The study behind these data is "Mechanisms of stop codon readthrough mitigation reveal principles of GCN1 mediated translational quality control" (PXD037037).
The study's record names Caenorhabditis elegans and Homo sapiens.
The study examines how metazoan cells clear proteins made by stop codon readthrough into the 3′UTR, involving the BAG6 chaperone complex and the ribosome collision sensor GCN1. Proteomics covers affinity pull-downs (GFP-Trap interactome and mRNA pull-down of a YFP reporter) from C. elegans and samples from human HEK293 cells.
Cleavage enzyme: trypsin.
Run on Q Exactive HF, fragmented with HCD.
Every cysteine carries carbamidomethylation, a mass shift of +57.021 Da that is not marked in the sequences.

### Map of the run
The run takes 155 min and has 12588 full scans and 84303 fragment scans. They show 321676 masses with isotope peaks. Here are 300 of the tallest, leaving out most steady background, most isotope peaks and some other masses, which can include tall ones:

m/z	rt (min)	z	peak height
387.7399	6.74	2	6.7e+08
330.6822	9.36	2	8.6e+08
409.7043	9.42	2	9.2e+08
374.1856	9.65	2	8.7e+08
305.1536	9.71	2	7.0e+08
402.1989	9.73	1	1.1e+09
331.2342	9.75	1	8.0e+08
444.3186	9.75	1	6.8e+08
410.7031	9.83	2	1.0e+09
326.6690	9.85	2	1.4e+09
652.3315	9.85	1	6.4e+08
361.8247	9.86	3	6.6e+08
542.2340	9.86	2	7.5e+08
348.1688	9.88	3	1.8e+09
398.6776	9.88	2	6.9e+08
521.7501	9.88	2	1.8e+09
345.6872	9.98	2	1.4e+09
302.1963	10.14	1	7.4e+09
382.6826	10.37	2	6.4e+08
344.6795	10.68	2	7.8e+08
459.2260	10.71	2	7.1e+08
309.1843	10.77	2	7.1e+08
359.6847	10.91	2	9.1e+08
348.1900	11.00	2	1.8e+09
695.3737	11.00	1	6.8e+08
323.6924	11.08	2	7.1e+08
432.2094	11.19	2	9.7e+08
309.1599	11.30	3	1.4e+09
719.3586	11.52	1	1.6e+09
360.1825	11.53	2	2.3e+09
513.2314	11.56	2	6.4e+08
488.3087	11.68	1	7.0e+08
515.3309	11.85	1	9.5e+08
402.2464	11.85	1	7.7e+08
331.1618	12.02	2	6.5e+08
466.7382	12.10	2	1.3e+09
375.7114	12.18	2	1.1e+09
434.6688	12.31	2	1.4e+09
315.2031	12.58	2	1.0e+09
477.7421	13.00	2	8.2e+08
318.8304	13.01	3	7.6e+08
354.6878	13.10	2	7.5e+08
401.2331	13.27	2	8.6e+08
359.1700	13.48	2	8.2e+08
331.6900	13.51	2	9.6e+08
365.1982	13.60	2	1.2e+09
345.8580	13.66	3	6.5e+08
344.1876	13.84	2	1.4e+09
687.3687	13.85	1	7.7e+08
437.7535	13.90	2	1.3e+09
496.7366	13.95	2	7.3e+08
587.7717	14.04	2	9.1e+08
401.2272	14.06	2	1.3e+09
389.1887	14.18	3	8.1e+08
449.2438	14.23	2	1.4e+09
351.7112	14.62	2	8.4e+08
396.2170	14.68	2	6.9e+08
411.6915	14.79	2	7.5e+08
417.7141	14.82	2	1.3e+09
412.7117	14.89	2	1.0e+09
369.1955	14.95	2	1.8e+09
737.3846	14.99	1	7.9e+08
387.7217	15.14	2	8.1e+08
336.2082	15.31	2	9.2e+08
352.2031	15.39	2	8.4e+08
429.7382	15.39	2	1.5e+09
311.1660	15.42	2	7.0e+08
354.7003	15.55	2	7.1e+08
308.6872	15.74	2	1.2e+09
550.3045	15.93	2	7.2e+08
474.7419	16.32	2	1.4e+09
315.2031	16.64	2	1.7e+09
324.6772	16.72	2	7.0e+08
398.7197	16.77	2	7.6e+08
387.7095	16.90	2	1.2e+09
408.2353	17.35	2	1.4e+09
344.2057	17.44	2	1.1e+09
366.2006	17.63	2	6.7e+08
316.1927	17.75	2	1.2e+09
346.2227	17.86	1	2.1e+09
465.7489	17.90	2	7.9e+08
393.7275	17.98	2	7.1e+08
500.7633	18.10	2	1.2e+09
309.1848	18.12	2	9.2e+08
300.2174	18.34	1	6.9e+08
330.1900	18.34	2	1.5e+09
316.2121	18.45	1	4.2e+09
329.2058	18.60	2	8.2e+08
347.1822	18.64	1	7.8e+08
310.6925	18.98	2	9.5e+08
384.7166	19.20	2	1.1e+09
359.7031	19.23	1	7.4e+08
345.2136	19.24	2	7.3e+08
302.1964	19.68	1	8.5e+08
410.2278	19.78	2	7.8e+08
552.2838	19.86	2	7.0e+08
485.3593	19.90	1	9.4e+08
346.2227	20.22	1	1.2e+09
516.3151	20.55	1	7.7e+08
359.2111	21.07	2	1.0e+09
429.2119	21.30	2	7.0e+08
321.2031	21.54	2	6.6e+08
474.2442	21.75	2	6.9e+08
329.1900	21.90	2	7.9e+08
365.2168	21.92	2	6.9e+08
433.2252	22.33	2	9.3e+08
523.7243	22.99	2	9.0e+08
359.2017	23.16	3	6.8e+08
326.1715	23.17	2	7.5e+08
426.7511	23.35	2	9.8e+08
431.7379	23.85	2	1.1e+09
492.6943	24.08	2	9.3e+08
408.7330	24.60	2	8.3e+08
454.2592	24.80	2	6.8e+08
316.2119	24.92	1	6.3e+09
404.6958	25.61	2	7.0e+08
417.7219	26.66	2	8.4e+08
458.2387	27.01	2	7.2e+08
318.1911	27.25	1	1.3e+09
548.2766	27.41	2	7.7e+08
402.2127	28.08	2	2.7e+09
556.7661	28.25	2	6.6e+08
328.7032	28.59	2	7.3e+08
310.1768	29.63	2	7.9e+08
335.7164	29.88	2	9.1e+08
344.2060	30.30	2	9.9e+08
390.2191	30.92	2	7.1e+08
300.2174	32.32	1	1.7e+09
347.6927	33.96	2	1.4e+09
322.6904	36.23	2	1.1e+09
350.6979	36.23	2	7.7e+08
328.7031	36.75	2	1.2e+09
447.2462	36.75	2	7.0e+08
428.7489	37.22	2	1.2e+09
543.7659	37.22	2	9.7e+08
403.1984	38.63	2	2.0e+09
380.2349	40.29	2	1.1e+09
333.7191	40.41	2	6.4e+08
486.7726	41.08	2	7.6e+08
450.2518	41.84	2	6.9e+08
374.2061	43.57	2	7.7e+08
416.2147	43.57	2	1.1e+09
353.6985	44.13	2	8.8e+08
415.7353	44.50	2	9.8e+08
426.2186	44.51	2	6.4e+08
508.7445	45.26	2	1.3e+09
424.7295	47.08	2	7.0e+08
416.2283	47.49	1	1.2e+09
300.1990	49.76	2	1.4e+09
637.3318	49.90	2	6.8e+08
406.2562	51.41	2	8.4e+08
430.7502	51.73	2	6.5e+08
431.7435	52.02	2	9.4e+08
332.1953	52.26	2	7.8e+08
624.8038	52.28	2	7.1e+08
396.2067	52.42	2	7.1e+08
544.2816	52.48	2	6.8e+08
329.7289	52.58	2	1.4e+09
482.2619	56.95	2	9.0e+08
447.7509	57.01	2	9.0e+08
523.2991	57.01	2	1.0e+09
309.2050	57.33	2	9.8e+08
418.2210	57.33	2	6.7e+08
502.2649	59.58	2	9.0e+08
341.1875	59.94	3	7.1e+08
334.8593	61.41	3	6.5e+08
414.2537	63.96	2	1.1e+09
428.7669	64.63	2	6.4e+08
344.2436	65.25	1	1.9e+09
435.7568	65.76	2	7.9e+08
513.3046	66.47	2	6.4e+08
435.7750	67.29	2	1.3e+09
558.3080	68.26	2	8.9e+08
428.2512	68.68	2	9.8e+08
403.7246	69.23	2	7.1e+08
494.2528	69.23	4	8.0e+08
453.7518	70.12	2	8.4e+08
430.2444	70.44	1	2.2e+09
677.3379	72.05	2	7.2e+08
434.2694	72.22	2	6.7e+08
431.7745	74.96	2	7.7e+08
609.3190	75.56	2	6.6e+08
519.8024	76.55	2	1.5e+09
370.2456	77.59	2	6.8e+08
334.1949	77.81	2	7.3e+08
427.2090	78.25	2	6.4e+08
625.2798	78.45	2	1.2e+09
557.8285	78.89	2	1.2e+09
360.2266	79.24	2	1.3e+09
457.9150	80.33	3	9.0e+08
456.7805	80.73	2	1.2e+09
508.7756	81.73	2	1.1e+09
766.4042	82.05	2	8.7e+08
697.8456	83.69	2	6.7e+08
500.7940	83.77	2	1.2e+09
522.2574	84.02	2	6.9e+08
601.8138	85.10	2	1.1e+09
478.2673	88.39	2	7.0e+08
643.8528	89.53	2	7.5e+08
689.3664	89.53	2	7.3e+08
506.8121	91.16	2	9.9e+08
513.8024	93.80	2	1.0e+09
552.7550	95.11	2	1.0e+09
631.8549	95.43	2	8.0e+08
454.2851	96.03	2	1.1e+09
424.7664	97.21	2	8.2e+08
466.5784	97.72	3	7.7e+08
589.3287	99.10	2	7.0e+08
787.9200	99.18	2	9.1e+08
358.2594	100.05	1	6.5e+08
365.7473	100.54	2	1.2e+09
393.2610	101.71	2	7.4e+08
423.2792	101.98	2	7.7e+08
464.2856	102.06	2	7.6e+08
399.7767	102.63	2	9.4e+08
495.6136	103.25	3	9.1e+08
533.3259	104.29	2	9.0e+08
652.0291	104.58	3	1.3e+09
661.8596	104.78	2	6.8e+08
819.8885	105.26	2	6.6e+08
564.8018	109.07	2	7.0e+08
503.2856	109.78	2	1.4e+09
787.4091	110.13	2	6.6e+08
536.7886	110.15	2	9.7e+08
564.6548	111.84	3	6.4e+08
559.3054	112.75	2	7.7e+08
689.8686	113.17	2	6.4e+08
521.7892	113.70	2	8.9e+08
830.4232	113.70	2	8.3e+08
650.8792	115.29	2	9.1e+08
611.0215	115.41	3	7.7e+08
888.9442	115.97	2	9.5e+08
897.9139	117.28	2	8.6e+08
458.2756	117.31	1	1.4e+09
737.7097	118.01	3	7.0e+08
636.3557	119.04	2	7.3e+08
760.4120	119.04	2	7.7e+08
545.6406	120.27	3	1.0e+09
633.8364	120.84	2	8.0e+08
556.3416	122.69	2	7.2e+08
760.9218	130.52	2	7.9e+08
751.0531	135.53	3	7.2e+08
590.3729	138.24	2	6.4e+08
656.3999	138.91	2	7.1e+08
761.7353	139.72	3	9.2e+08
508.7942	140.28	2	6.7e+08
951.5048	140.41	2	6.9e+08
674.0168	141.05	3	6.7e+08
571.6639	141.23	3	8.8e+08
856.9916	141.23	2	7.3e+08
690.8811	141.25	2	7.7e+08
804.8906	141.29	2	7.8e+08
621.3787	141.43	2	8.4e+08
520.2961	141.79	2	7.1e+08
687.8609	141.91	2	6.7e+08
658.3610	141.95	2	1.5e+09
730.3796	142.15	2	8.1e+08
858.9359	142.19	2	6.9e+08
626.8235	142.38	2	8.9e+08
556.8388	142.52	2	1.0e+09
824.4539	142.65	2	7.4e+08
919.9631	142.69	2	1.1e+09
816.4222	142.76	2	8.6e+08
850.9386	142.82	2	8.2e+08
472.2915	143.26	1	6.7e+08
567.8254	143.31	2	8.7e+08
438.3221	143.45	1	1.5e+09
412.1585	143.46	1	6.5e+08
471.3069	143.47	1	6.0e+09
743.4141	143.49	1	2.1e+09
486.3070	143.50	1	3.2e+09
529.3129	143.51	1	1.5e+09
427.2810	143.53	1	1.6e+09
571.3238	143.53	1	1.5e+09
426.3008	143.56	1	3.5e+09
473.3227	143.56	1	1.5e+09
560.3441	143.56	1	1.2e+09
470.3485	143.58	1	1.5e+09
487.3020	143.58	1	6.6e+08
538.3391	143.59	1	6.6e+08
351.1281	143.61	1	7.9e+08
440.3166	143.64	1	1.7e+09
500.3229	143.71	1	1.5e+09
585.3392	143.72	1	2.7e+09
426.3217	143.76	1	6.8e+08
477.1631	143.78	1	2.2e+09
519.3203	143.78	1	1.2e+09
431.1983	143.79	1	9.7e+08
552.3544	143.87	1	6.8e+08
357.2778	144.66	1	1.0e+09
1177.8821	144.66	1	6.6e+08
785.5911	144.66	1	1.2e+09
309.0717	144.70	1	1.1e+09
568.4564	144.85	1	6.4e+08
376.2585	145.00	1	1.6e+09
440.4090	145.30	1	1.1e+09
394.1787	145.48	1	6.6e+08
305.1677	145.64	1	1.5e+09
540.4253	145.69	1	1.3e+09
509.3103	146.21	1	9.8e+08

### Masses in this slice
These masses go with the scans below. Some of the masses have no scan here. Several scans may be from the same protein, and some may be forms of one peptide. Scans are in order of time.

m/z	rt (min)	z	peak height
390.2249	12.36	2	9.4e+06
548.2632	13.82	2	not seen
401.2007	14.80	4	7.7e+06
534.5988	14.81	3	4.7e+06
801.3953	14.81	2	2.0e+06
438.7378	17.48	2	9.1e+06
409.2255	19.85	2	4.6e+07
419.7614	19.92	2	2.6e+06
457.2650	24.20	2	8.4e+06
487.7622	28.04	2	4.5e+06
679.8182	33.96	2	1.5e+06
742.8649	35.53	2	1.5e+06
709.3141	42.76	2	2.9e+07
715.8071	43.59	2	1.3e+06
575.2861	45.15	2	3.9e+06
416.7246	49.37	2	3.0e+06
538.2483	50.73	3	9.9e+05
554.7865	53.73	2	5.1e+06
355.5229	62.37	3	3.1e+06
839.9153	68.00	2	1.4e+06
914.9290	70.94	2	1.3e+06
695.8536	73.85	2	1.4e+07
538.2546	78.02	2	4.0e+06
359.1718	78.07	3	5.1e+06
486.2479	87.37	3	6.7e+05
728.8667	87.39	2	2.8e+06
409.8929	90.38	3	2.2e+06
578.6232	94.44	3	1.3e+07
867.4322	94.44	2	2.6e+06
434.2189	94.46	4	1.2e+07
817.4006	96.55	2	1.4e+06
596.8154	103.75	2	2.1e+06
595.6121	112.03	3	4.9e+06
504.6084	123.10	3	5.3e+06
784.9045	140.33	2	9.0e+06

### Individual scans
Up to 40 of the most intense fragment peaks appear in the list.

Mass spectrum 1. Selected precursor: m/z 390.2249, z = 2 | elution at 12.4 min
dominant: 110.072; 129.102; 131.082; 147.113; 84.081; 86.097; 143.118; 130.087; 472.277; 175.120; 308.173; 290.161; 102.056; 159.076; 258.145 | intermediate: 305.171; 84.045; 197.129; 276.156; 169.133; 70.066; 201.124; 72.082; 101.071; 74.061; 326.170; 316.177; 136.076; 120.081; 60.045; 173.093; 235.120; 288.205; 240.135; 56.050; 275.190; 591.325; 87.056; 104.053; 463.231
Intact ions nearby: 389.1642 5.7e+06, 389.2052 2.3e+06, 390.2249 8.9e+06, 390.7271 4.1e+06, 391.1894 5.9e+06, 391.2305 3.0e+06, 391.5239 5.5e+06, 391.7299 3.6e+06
First choice: GLHPVEK
Posterior probability: 98%
Not ruled out: n/a
Fragment matches:
70.07: P immonium
72.08: V immonium
84.05: E-H2O immonium
84.08: K-NH3 immonium
86.10: L/I immonium
102.06: E immonium
110.07: H immonium
129.10: y(1)-H2O
130.09: y(1)-NH3
143.12: a(2)
147.11: y(1)
169.13: int(PV-CO)
197.13: int(PV)
235.12: int(HP)
258.15: y(2)-H2O
276.16: y(2)
290.16: b(3)-H2O
305.17: y(5)^2
308.17: b(3)
326.17: int(PVE)
463.23: int(HPVE)
472.28: y(4)
591.33: y(5)-H2O

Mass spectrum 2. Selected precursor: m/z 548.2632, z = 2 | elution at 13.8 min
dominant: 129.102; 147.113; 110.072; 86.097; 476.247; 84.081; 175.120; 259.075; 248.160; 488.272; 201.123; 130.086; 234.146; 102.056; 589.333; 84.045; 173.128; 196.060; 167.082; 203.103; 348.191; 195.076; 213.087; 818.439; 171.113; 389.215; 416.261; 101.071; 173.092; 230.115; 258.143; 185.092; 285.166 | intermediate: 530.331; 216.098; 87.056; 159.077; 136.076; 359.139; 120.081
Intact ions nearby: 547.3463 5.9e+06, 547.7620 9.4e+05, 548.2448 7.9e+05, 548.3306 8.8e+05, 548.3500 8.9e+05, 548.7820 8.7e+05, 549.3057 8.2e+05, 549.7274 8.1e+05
First choice: EM(+15.99)TQLSGGQK via the M+1 peak
Posterior probability: 99%
Not ruled out: n/a
Fragment matches:
84.05: E-H2O immonium
84.08: K-NH3 immonium
86.10: L/I immonium
101.07: Q immonium
102.06: a(1)
129.10: y(1)-H2O
130.09: y(1)-NH3
147.11: y(1)
213.09: b(2)-CH4SO
230.12: y(5)-NH3^2
258.14: y(2)-NH3
259.08: b(2)-H2O
389.22: y(4)
476.25: y(5)
589.33: y(6)
818.44: y(8)

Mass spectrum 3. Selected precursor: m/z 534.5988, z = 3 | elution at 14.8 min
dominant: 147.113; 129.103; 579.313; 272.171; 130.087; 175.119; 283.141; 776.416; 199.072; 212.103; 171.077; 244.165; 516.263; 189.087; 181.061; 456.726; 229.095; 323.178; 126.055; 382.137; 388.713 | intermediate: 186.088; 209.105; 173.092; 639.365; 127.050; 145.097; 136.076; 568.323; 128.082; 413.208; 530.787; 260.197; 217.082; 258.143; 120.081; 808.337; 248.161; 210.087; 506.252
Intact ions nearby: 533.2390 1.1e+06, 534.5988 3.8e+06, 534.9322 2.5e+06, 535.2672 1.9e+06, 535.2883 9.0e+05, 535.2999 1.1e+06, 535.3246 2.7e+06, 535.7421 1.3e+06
First choice: ESGGNPNAVHAHANVK
Posterior probability: 90%
Not ruled out: n/a
Fragment matches:
129.10: y(1)-H2O
130.09: y(1)-NH3
147.11: y(1)
189.09: a(2)
199.07: b(2)-H2O
217.08: b(2)
229.10: int(GGN)
283.14: int(PNA)
388.71: y(7)^2
530.79: y(10)^2
568.32: y(5)
579.31: y(11)^2
639.37: y(6)
776.42: y(7)

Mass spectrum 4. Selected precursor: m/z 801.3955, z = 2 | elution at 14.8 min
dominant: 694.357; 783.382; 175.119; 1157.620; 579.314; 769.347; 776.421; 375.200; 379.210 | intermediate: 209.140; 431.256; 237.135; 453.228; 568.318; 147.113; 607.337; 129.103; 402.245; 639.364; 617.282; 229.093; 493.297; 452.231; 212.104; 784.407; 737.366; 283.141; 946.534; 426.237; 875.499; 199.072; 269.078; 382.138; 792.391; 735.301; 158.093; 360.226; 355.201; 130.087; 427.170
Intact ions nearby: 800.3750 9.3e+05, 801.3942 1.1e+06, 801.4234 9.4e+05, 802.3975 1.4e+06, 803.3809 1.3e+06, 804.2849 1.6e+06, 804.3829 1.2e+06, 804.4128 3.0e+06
The same neutral mass as scan 3, in a different charge state and at about the same time. Shared peaks include that scan's y(1), y(5), y(6), y(7) and y(11)^2.
First choice: ESGGNPNAVHAHANVK
Posterior probability: 99%
Not ruled out: n/a
Fragment matches:
129.10: y(1)-H2O
130.09: y(1)-NH3
147.11: y(1)
199.07: b(2)-H2O
229.09: int(GGN)
283.14: int(PNA)
360.23: y(3)
379.21: int(AVHA)
431.26: y(4)
568.32: y(5)
579.31: y(11)^2
639.36: y(6)
776.42: y(7)
792.39: prec-H2O^2
875.50: y(8)
946.53: y(9)
1157.62: y(11)

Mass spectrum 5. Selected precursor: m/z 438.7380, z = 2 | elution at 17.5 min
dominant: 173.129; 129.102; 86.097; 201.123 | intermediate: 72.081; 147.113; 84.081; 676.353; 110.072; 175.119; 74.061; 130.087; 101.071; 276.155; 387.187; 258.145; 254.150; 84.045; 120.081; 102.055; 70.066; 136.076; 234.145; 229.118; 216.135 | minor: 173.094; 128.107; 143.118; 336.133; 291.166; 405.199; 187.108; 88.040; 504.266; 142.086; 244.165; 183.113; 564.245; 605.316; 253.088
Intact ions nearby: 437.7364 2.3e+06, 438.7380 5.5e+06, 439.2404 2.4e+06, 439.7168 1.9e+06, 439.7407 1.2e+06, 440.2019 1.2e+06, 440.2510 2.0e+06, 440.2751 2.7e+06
First choice: TVATVEEK
Posterior probability: 99%
Not ruled out: n/a
Fragment matches:
72.08: V immonium
74.06: a(1)
84.05: E-H2O immonium
84.08: K-NH3 immonium
102.06: E immonium
129.10: y(1)-H2O
130.09: y(1)-NH3
147.11: y(1)
173.09: int(AT)
173.13: a(2)
183.11: b(2)-H2O
201.12: b(2)
229.12: int(VE)
244.17: a(3)
254.15: b(3)-H2O
258.15: y(2)-H2O
276.16: y(2)
387.19: y(3)-H2O
405.20: y(3)
504.27: y(4)
605.32: y(5)
676.35: y(6)

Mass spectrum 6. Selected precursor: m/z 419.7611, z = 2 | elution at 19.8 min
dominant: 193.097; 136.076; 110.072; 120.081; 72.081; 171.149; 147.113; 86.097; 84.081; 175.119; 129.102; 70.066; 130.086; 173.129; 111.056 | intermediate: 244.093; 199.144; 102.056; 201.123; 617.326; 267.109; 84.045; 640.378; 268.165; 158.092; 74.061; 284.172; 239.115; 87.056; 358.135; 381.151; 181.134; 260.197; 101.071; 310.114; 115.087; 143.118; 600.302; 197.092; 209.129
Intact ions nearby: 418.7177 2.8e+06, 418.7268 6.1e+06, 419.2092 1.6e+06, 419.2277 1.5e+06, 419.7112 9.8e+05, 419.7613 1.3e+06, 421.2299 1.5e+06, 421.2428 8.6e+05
First choice: VVVASVHK
Posterior probability: 40%
Not ruled out: n/a
Fragment matches:
72.08: V immonium
84.08: K-NH3 immonium
110.07: H immonium
129.10: y(1)-H2O
130.09: y(1)-NH3
147.11: y(1)
171.15: a(2)
181.13: b(2)-H2O
199.14: b(2)
284.17: y(2)
640.38: y(6)

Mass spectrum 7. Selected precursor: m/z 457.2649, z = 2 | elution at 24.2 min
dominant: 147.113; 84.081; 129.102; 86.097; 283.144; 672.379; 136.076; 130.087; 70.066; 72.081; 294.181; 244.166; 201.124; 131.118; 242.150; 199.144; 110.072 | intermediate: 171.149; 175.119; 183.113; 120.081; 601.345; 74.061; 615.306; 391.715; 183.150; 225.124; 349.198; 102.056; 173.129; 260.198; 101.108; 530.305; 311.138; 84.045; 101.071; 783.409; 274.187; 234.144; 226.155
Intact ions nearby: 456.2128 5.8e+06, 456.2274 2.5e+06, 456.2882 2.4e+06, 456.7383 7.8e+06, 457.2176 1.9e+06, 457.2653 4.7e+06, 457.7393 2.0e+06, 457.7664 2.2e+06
First choice: LQAAGQAVR
Posterior probability: 99%
Not ruled out: n/a
Fragment matches:
72.08: V immonium
84.05: Q-NH3 immonium
86.10: L/I immonium
101.07: Q immonium
175.12: y(1)
225.12: b(2)-NH3
242.15: b(2)
274.19: y(2)
530.31: y(5)
601.35: y(6)
672.38: y(7)
783.41: y(8)-NH3

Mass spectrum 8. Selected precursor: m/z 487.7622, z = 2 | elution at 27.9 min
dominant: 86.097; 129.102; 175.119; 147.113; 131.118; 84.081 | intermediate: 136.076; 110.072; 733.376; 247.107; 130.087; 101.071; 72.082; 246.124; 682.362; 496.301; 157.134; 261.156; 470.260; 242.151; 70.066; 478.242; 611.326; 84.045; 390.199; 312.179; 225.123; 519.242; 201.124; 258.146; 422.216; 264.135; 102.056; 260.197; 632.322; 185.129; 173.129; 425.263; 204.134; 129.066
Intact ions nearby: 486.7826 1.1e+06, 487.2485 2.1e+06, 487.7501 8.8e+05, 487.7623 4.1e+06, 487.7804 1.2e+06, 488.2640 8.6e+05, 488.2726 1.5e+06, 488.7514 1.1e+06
First choice: LQTLENEK
Posterior probability: 99%
Not ruled out: n/a
Fragment matches:
84.05: E-H2O immonium
84.08: K-NH3 immonium
86.10: L/I immonium
101.07: Q immonium
102.06: E immonium
129.10: y(1)-H2O
130.09: y(1)-NH3
147.11: y(1)
225.12: b(2)-NH3
242.15: b(2)
258.15: y(2)-H2O
390.20: y(3)
422.22: y(7)-H2O^2
519.24: y(4)
632.32: y(5)
733.38: y(6)

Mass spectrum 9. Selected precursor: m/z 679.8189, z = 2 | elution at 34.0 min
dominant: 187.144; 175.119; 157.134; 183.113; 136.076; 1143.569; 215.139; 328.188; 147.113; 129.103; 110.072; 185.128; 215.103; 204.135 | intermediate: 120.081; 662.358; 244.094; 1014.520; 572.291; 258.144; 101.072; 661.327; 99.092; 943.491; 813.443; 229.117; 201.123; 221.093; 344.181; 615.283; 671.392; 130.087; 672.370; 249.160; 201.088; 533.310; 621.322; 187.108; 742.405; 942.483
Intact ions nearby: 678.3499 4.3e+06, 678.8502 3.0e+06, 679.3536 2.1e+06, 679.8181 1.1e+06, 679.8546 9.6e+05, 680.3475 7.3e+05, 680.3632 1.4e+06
First choice: ALDQYM(+15.99)TASSQK
Posterior probability: 90%
Not ruled out: n/a
Fragment matches:
101.07: Q immonium
129.10: y(1)-H2O
130.09: y(1)-NH3
136.08: Y immonium
147.11: y(1)
157.13: a(2)
185.13: b(2)
258.14: y(2)-NH3
621.32: y(6)

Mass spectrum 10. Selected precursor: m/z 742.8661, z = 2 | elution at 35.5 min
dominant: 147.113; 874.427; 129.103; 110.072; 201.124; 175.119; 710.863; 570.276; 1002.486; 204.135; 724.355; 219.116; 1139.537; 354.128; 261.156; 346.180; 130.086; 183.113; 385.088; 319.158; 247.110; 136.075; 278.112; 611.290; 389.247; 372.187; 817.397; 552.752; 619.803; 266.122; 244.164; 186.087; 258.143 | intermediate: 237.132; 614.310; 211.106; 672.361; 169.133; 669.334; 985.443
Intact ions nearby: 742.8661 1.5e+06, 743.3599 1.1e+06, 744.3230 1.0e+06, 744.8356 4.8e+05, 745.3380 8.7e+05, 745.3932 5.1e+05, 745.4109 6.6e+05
First choice: M(+15.99)VVHQGPSEDLTR
Posterior probability: 99%
Not ruled out: n/a
Fragment matches:
110.07: H immonium
175.12: y(1)
183.11: b(2)-CH4SO
186.09: int(QG)
219.12: a(2)
237.13: int(VH)
247.11: b(2)
266.12: int(HQ)
346.18: b(3)
389.25: y(3)
570.28: y(10)^2
611.29: b(5)
619.80: y(11)^2
669.33: y(12)^2
710.86: prec-CH4SO^2
817.40: y(7)
874.43: y(8)
985.44: y(9)-NH3
1002.49: y(9)
1139.54: y(10)

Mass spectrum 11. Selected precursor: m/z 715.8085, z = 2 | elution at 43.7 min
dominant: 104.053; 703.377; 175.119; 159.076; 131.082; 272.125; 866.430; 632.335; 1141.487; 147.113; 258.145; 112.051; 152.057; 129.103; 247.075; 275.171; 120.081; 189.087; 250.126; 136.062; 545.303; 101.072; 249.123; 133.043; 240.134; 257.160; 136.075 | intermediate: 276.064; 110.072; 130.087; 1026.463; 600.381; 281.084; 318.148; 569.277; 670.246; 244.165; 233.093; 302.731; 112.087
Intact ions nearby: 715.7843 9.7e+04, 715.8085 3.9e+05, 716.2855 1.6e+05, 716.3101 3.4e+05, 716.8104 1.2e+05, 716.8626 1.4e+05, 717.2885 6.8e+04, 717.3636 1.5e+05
First choice: SAMDCYASGNVQK
Posterior probability: 99%
Not ruled out: n/a
Fragment matches:
101.07: Q immonium
104.05: M immonium
129.10: y(1)-H2O
130.09: y(1)-NH3
131.08: a(2)
133.04: C(cam) immonium
136.08: Y immonium
147.11: y(1)
159.08: b(2)
247.08: int(MD)
257.16: y(2)-H2O
258.15: y(2)-NH3
275.17: y(2)
276.06: int(DC)
545.30: y(5)
632.34: y(6)
703.38: y(7)
866.43: y(8)
1026.46: y(9)
1141.49: y(10)

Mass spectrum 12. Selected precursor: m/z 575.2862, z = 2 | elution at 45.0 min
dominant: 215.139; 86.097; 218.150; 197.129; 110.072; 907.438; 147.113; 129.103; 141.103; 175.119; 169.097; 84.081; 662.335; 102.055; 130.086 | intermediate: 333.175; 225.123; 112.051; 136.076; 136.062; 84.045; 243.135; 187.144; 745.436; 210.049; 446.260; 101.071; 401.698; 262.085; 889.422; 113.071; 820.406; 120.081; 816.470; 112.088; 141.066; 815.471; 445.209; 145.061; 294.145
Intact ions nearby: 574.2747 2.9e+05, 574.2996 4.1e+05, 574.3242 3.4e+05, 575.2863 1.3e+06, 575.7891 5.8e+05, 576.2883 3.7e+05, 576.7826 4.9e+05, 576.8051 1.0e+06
First choice: ELSGTSELDAK
Posterior probability: 99%
Not ruled out: n/a
Fragment matches:
84.05: E-H2O immonium
84.08: K-NH3 immonium
86.10: L/I immonium
102.06: a(1)
129.10: y(1)-H2O
130.09: y(1)-NH3
145.06: int(SG)
147.11: y(1)
215.14: a(2)
218.15: y(2)
225.12: b(2)-H2O
243.14: b(2)
333.18: y(3)
401.70: y(8)-H2O^2
446.26: y(4)
662.34: y(6)
820.41: y(8)
889.42: y(9)-H2O
907.44: y(9)

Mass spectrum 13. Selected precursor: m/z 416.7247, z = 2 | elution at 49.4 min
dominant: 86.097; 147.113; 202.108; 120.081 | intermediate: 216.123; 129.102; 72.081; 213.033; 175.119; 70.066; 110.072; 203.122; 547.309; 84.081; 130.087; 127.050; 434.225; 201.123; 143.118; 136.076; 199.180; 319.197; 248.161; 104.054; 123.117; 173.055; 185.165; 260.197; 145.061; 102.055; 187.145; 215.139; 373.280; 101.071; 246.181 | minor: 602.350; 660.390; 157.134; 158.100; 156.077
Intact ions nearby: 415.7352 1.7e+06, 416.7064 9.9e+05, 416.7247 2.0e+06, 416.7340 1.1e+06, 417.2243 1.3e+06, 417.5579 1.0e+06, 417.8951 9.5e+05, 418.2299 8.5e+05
First choice: GDLLDATK
Posterior probability: 99%
Not ruled out: n/a
Fragment matches:
84.08: K-NH3 immonium
86.10: L/I immonium
129.10: y(1)-H2O
130.09: y(1)-NH3
145.06: a(2)
147.11: y(1)
173.06: b(2)
248.16: y(2)
319.20: y(3)
434.23: y(4)
547.31: y(5)
660.39: y(6)

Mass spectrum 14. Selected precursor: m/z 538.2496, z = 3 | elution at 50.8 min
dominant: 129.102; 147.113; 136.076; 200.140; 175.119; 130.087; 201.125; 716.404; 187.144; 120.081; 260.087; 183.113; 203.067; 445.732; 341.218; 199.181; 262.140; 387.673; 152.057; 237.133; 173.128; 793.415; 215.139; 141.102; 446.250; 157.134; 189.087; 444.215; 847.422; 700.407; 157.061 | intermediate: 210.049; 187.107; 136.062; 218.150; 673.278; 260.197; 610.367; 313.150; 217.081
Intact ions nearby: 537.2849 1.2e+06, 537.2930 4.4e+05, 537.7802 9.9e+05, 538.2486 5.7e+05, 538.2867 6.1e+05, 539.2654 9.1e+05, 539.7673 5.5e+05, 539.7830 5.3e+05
First choice: REEEEM(+15.99)YNEVLR
Posterior probability: 90%
Not ruled out: n/a
Fragment matches:
136.08: Y immonium
175.12: y(1)
673.28: b(5)
793.42: y(6)

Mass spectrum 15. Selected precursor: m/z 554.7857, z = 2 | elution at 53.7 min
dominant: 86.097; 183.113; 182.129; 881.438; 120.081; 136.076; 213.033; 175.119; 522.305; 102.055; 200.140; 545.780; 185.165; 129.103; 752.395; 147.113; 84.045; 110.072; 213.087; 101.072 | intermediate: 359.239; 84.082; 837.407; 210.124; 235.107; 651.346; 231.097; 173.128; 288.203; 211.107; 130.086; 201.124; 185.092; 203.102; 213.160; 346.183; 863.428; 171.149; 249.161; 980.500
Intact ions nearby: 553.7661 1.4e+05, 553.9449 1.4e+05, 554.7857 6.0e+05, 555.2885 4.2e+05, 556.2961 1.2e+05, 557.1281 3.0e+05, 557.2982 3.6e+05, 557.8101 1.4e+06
First choice: QVETEYALR
Posterior probability: 99%
Not ruled out: n/a
Fragment matches:
84.05: E-H2O immonium
86.10: L/I immonium
101.07: a(1)
102.06: E immonium
136.08: Y immonium
175.12: y(1)
200.14: a(2)
203.10: int(ET-CO)
210.12: b(2)-H2O
211.11: b(2)-NH3
213.09: int(ET-H2O)
231.10: int(ET)
235.11: int(YA)
288.20: y(2)
359.24: y(3)
522.31: y(4)
545.78: prec-H2O^2
651.35: y(5)
752.40: y(6)
863.43: y(7)-H2O
881.44: y(7)
980.50: y(8)

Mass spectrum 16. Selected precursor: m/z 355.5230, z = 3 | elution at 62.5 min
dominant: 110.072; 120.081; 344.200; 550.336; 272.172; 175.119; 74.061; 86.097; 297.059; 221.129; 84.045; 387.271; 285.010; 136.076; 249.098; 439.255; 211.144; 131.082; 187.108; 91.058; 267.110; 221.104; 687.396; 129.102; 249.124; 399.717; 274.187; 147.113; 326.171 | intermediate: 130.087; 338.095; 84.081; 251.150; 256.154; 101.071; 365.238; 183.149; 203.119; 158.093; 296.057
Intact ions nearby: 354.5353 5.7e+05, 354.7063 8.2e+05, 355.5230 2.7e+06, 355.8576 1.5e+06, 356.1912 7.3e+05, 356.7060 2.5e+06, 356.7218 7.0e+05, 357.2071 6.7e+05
First choice: TFEHYLVR
Posterior probability: 99%
Not ruled out: n/a
Fragment matches:
74.06: a(1)
84.05: E-H2O immonium
86.10: L/I immonium
110.07: H immonium
120.08: F immonium
136.08: Y immonium
158.09: y(1)-NH3
175.12: y(1)
221.13: a(2)
249.10: int(EH-H2O)
249.12: b(2)
267.11: int(EH)
274.19: y(2)
344.20: y(5)^2
387.27: y(3)
399.72: y(6)-H2O^2
550.34: y(4)
687.40: y(5)

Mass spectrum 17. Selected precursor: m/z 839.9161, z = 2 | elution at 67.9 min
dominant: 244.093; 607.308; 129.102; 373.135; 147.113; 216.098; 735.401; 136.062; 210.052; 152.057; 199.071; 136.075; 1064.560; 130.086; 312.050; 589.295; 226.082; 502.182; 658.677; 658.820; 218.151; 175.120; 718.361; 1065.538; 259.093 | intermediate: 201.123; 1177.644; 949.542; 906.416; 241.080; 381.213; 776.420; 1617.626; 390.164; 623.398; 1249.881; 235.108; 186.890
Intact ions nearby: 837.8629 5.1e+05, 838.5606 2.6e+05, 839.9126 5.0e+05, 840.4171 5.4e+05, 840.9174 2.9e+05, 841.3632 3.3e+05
First choice: NEEELDTIKPEYAK
Posterior probability: 99%
Not ruled out: n/a
Fragment matches:
129.10: y(1)-H2O
130.09: y(1)-NH3
136.08: Y immonium
147.11: y(1)
201.12: y(2)-NH3
216.10: a(2)
218.15: y(2)
226.08: b(2)-H2O
235.11: int(YA)
241.08: int(EE-H2O)
244.09: b(2)
259.09: int(EE)
373.14: b(3)
381.21: y(3)
390.16: int(PEY)
502.18: b(4)
589.30: y(5)-H2O
607.31: y(5)
718.36: y(12)^2
735.40: y(6)
949.54: y(8)
1064.56: y(9)
1177.64: y(10)

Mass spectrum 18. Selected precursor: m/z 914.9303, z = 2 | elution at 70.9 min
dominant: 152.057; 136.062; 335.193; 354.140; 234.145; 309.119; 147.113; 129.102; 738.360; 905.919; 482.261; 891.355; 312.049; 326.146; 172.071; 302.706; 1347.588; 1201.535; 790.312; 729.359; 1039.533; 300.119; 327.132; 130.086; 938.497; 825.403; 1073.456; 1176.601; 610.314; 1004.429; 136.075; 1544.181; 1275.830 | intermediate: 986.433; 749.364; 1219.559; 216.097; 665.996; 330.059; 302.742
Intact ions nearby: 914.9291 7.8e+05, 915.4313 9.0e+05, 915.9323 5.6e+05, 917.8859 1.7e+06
First choice: (-17.03)-QAGNPSDHTLSQQFTSK
Posterior probability: 99%
Not ruled out: n/a
Fragment matches:
129.10: y(1)-H2O
130.09: y(1)-NH3
147.11: y(1)
172.07: int(GN)
216.10: int(SQ)
234.15: y(2)
300.12: int(PSD)
326.15: a(4)
335.19: y(3)
354.14: b(4)
482.26: y(4)
610.31: y(5)
729.36: y(13)-H2O^2
738.36: y(13)^2
790.31: b(8)
825.40: y(7)
891.36: b(9)
905.92: prec-H2O^2
938.50: y(8)
986.43: b(10)-H2O
1004.43: b(10)
1039.53: y(9)
1073.46: b(11)-H2O
1176.60: y(10)
1201.54: b(12)-H2O
1347.59: b(13)

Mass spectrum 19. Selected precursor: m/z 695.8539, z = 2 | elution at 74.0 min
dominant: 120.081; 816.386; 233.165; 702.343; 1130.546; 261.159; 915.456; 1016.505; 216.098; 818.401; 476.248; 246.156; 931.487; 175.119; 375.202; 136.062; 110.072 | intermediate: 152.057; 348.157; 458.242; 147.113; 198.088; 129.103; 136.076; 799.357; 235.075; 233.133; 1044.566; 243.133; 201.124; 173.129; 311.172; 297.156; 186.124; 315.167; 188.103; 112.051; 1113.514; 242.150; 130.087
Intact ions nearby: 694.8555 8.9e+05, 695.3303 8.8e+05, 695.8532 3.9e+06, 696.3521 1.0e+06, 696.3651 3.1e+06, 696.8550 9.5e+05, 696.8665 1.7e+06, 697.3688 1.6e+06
First choice: FLNTVNPETEAR
Posterior probability: 99%
Not ruled out: n/a
Fragment matches:
120.08: F immonium
175.12: y(1)
188.10: int(NT-CO)
198.09: int(NT-H2O)
216.10: int(NT)
233.17: a(2)
246.16: y(2)
261.16: b(2)
297.16: int(NTV-H2O)
311.17: int(VNP)
315.17: int(NTV)
375.20: b(3)
458.24: b(4)-H2O
476.25: b(4)
702.34: y(6)
799.36: y(7)-NH3
816.39: y(7)
915.46: b(8)
1016.51: b(9)
1113.51: y(10)-NH3
1130.55: y(10)
Looks chimeric with: LSM(+15.99)ILTDNNNIK [z=2] - y(1) 147.11, b(2) 201.12, b(3) 348.16, y(7) 818.40, y(8) 931.49, y(9) 1044.57

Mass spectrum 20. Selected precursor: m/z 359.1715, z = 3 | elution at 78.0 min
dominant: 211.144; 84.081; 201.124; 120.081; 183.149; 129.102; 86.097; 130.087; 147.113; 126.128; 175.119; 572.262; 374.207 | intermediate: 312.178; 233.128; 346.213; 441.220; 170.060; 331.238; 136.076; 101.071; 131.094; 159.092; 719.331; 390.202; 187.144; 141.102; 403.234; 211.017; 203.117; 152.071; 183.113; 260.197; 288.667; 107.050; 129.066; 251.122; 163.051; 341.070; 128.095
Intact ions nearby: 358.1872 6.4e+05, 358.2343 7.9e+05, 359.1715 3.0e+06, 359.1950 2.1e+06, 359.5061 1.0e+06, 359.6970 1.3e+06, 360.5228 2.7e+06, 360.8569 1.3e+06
First choice: DLGAFMEHR
Posterior probability: 99%
Not ruled out: n/a
Fragment matches:
86.10: L/I immonium
120.08: F immonium
175.12: y(1)
201.12: a(2)
312.18: y(2)
441.22: y(3)
572.26: y(4)
719.33: y(5)

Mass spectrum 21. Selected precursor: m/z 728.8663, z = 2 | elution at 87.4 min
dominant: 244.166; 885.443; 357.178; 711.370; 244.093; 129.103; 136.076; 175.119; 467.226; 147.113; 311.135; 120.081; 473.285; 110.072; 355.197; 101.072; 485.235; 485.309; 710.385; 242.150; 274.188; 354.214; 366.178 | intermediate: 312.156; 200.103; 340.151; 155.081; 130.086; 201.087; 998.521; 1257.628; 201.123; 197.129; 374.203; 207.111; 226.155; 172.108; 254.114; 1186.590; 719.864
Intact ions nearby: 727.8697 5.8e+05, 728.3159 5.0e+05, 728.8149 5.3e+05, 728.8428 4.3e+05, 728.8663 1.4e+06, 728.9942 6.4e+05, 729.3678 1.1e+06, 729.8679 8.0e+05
First choice: QAAGMLPEADIGQR
Posterior probability: 90%
Not ruled out: n/a
Fragment matches:
101.07: a(1)
172.11: a(2)
175.12: y(1)
200.10: b(2)
254.11: b(3)-NH3
311.14: b(4)-NH3
357.18: int(ADIG)
473.29: y(4)
719.86: prec-H2O^2
885.44: y(8)
998.52: y(9)
1186.59: y(11)
1257.63: y(12)

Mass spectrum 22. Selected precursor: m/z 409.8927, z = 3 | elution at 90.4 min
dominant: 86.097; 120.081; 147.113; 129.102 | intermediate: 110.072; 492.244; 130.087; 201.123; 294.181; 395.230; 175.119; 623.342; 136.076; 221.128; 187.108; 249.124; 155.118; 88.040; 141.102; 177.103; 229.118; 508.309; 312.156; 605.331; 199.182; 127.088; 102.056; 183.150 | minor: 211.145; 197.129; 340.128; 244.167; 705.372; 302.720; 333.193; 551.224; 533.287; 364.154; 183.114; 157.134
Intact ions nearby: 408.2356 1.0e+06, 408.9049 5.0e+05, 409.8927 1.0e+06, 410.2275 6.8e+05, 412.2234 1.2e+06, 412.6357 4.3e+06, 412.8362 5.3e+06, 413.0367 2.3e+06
First choice: KYEAIDLTFK
Posterior probability: 99%
Not ruled out: n/a
Fragment matches:
86.10: L/I immonium
88.04: D immonium
102.06: E immonium
120.08: F immonium
129.10: y(1)-H2O
130.09: y(1)-NH3
136.08: Y immonium
147.11: y(1)
201.12: int(ID-CO)
221.13: int(TF-CO)
229.12: int(ID)
249.12: int(TF)
294.18: y(2)
395.23: y(3)
492.24: b(4)
508.31: y(4)
605.33: b(5)
623.34: y(5)

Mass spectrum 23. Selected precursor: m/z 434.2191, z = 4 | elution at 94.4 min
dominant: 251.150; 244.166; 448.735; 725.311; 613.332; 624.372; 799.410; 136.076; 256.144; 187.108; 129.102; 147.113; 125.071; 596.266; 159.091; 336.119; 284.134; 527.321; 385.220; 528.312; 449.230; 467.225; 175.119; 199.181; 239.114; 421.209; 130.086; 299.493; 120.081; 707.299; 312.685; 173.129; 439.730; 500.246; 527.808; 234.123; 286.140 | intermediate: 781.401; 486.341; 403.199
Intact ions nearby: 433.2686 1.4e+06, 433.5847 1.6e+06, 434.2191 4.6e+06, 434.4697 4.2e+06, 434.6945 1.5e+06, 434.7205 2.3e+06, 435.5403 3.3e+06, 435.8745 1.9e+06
First choice: LHTDEELPWLDHTK
Posterior probability: 99%
Not ruled out: n/a
Fragment matches:
129.10: y(1)-H2O
130.09: y(1)-NH3
147.11: y(1)
159.09: W immonium
239.11: int(HT)
251.15: b(2)
299.49: y(7)^3
385.22: y(3)
439.73: y(7)-H2O^2
448.74: y(7)^2
467.23: b(4)
500.25: y(4)
596.27: b(5)
613.33: y(5)
707.30: b(6)-H2O
725.31: b(6)
781.40: y(6)-H2O
799.41: y(6)

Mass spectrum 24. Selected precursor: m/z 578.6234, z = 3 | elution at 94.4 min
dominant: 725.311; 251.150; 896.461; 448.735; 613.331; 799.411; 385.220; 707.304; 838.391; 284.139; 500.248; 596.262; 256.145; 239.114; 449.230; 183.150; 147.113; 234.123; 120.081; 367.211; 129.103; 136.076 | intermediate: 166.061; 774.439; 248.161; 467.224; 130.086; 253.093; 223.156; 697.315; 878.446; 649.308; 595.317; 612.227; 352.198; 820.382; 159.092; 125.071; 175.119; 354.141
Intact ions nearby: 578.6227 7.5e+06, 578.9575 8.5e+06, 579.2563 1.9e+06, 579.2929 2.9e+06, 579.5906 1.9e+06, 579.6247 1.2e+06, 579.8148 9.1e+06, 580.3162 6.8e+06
Same neutral mass as scan 23, in a different charge state and at about the same time. The peaks in common include scan 23's b(5), b(6), y(1), y(3), y(4), y(5), y(6) and y(7)^2.
First choice: LHTDEELPWLDHTK
Posterior probability: 99%
Not ruled out: n/a
Fragment matches:
129.10: y(1)-H2O
130.09: y(1)-NH3
147.11: y(1)
159.09: W immonium
223.16: a(2)
239.11: int(HT)
248.16: y(2)
251.15: b(2)
253.09: int(DH)
256.15: int(PW-CO)
284.14: int(PW)
352.20: b(3)
354.14: int(HTD)
367.21: y(3)-H2O
385.22: y(3)
448.74: y(7)^2
467.22: b(4)
500.25: y(4)
595.32: y(5)-H2O
596.26: b(5)
613.33: y(5)
649.31: int(PWLDH)
697.32: a(6)
707.30: b(6)-H2O
725.31: b(6)
799.41: y(6)
820.38: b(7)-H2O
838.39: b(7)
878.45: y(7)-H2O
896.46: y(7)

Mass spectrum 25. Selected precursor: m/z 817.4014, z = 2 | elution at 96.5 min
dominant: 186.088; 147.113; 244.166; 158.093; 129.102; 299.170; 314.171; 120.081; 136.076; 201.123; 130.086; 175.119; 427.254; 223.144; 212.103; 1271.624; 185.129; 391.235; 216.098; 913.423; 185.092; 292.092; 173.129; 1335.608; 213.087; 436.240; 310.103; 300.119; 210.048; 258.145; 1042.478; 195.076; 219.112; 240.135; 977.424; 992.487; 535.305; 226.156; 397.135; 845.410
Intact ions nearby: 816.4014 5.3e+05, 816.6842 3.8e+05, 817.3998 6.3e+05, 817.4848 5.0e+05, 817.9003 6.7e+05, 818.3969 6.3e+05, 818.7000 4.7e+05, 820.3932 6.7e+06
First choice: NAISQQFYM(+15.99)VTSTK
Posterior probability: 99%
Not ruled out: n/a
Fragment matches:
120.08: F immonium
129.10: y(1)-H2O
130.09: y(1)-NH3
136.08: Y immonium
147.11: y(1)
158.09: a(2)
186.09: b(2)
299.17: b(3)
436.24: y(4)
535.31: y(5)
845.41: y(7)
992.49: y(8)
1271.62: y(11)-CH4SO
1335.61: y(11)

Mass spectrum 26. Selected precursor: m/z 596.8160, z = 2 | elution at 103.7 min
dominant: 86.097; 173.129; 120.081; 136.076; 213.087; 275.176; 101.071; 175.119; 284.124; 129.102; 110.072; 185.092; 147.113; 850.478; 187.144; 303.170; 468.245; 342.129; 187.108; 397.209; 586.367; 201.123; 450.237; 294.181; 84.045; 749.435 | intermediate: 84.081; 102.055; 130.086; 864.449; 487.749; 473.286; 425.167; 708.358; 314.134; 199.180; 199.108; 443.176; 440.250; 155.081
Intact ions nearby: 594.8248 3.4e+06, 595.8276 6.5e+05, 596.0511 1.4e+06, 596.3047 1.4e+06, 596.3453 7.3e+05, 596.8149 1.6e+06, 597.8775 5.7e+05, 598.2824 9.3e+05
First choice: SLQGVGDEIFK
Posterior probability: 99%
Not ruled out: n/a
Fragment matches:
84.05: E-H2O immonium
84.08: K-NH3 immonium
86.10: L/I immonium
101.07: Q immonium
102.06: E immonium
120.08: F immonium
129.10: y(1)-H2O
130.09: y(1)-NH3
147.11: y(1)
173.13: a(2)
201.12: b(2)
294.18: y(2)
468.25: b(5)-NH3
487.75: y(9)-H2O^2
708.36: y(6)
864.45: y(8)

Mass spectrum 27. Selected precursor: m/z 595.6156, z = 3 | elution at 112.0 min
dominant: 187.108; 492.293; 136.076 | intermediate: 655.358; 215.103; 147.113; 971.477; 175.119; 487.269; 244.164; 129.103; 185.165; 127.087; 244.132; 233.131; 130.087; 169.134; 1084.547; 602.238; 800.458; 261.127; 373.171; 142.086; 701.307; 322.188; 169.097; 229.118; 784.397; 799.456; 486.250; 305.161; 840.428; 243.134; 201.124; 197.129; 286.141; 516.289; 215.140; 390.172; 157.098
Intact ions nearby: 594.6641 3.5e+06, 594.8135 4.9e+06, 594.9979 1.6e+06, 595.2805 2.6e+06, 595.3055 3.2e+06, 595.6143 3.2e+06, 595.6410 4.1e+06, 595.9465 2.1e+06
First choice: FAMHDVNANEYGIFR via the M+1 peak
Posterior probability: 99%
Not ruled out: n/a
Fragment matches:
136.08: Y immonium
175.12: y(1)
305.16: y(2)-NH3
322.19: y(2)
492.29: y(4)
602.24: b(5)
655.36: y(5)
701.31: b(6)
784.40: y(6)

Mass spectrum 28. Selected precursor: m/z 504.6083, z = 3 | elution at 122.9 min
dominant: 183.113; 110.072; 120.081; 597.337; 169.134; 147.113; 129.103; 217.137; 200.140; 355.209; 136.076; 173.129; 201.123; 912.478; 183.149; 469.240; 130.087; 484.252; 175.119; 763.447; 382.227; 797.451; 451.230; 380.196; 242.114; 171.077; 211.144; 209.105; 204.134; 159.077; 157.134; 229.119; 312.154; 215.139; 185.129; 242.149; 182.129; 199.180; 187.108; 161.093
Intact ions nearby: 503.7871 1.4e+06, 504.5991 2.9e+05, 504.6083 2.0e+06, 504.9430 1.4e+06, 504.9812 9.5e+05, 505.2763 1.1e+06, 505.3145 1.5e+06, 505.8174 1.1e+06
First choice: QVTSALDSLLEHAK
Posterior probability: 90%
Not ruled out: n/a
Fragment matches:
110.07: H immonium
129.10: y(1)-H2O
130.09: y(1)-NH3
147.11: y(1)
200.14: a(2)
201.12: y(2)-NH3
312.15: b(3)-NH3
355.21: y(3)
380.20: int(LEH)
451.23: int(LEHA)
469.24: b(5)-H2O
484.25: y(4)
597.34: y(5)
797.45: y(7)
912.48: y(8)

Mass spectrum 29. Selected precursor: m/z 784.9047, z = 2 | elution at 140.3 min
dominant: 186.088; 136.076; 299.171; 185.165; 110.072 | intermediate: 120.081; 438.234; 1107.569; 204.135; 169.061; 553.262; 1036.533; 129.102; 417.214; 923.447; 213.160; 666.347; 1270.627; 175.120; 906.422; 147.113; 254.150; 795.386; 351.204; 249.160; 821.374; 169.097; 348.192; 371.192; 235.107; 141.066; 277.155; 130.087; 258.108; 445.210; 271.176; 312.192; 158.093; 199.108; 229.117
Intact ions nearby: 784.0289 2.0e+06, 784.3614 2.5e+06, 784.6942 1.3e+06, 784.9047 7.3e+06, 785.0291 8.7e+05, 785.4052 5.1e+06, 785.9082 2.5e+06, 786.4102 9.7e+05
First choice: ANLYAIQELDSFGK
Posterior probability: 99%
Not ruled out: n/a
Fragment matches:
120.08: F immonium
129.10: y(1)-H2O
130.09: y(1)-NH3
136.08: Y immonium
147.11: y(1)
158.09: a(2)
169.06: b(2)-NH3
186.09: b(2)
204.14: y(2)
229.12: int(LD)
235.11: int(YA)
249.16: int(LY-CO)
258.11: int(QE)
271.18: a(3)
277.16: int(LY)
299.17: b(3)
348.19: int(LYA)
351.20: y(3)
371.19: int(IQE)
438.23: y(4)
445.21: b(4)-NH3
553.26: y(5)
666.35: y(6)
795.39: y(7)
906.42: y(8)-NH3
923.45: y(8)
1036.53: y(9)
1107.57: y(10)
1270.63: y(11)

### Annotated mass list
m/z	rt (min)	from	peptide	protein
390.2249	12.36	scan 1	GLHPVEK	tln-1
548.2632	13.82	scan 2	EM(+15.99)TQLSGGQK via the M+1 peak	smc-3
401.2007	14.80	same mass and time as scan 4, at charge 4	ESGGNPNAVHAHANVK	tln-1
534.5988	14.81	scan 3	ESGGNPNAVHAHANVK	tln-1
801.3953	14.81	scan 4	ESGGNPNAVHAHANVK	tln-1
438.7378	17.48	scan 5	TVATVEEK	tln-1
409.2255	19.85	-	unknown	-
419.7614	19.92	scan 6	VVVASVHK (only a guess)	tln-1, if the peptide is right
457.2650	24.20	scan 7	LQAAGQAVR	tln-1
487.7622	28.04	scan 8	LQTLENEK	smc-3
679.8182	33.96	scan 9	ALDQYM(+15.99)TASSQK	smc-3
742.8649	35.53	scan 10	M(+15.99)VVHQGPSEDLTR	tln-1
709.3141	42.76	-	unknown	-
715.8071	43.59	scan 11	SAMDCYASGNVQK	tln-1
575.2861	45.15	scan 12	ELSGTSELDAK	tln-1
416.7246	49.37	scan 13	GDLLDATK	tln-1
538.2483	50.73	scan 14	REEEEM(+15.99)YNEVLR	tln-1
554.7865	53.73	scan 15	QVETEYALR	tln-1
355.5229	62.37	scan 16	TFEHYLVR	tln-1
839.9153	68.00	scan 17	NEEELDTIKPEYAK	smc-3
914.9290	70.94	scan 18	(-17.03)-QAGNPSDHTLSQQFTSK	tln-1
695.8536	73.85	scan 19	FLNTVNPETEAR	tln-1
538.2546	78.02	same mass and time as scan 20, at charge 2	DLGAFMEHR	tln-1
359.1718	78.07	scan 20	DLGAFMEHR	tln-1
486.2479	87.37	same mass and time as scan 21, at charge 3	QAAGMLPEADIGQR	tln-1
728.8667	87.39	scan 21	QAAGMLPEADIGQR	tln-1
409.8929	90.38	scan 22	KYEAIDLTFK	smc-3
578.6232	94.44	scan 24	LHTDEELPWLDHTK	tln-1
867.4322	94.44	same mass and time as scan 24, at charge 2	LHTDEELPWLDHTK	tln-1
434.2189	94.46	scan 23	LHTDEELPWLDHTK	tln-1
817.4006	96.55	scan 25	NAISQQFYM(+15.99)VTSTK	smc-3
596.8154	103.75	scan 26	SLQGVGDEIFK	smc-3
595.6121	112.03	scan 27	FAMHDVNANEYGIFR via the M+1 peak	tln-1
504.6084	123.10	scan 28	QVTSALDSLLEHAK	tln-1
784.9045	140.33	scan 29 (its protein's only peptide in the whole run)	ANLYAIQELDSFGK	oac-14 (rests on one peptide)

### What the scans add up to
- Scans 1, 3, 4, 5, 7, 10, 11, 12, 13, 14, 15, 16, 18, 19, 20, 21, 23, 24, 27 and 28: 18 peptides of FERM domain-containing protein (tln-1, G5EGK1). These scans cover residues 38-52, 68-75, 193-206, 254-260, 313-323, 626-634, 637-644, 653-664, 805-818, 828-839, 844-856, 913-921, 1334-1350, 1691-1703, 1795-1810, 1913-1926, 2142-2149 and 2474-2482 of its 2553 residues. Scan 6 may belong here too.
- Scans 2, 8, 9, 17, 22, 25 and 26: 7 peptides of Structural maintenance of chromosomes protein 3 (smc-3, B2FDA8). These scans cover residues 201-208, 330-354, 744-757, 1046-1057, 1085-1094 and 1155-1164 of its 1261 residues.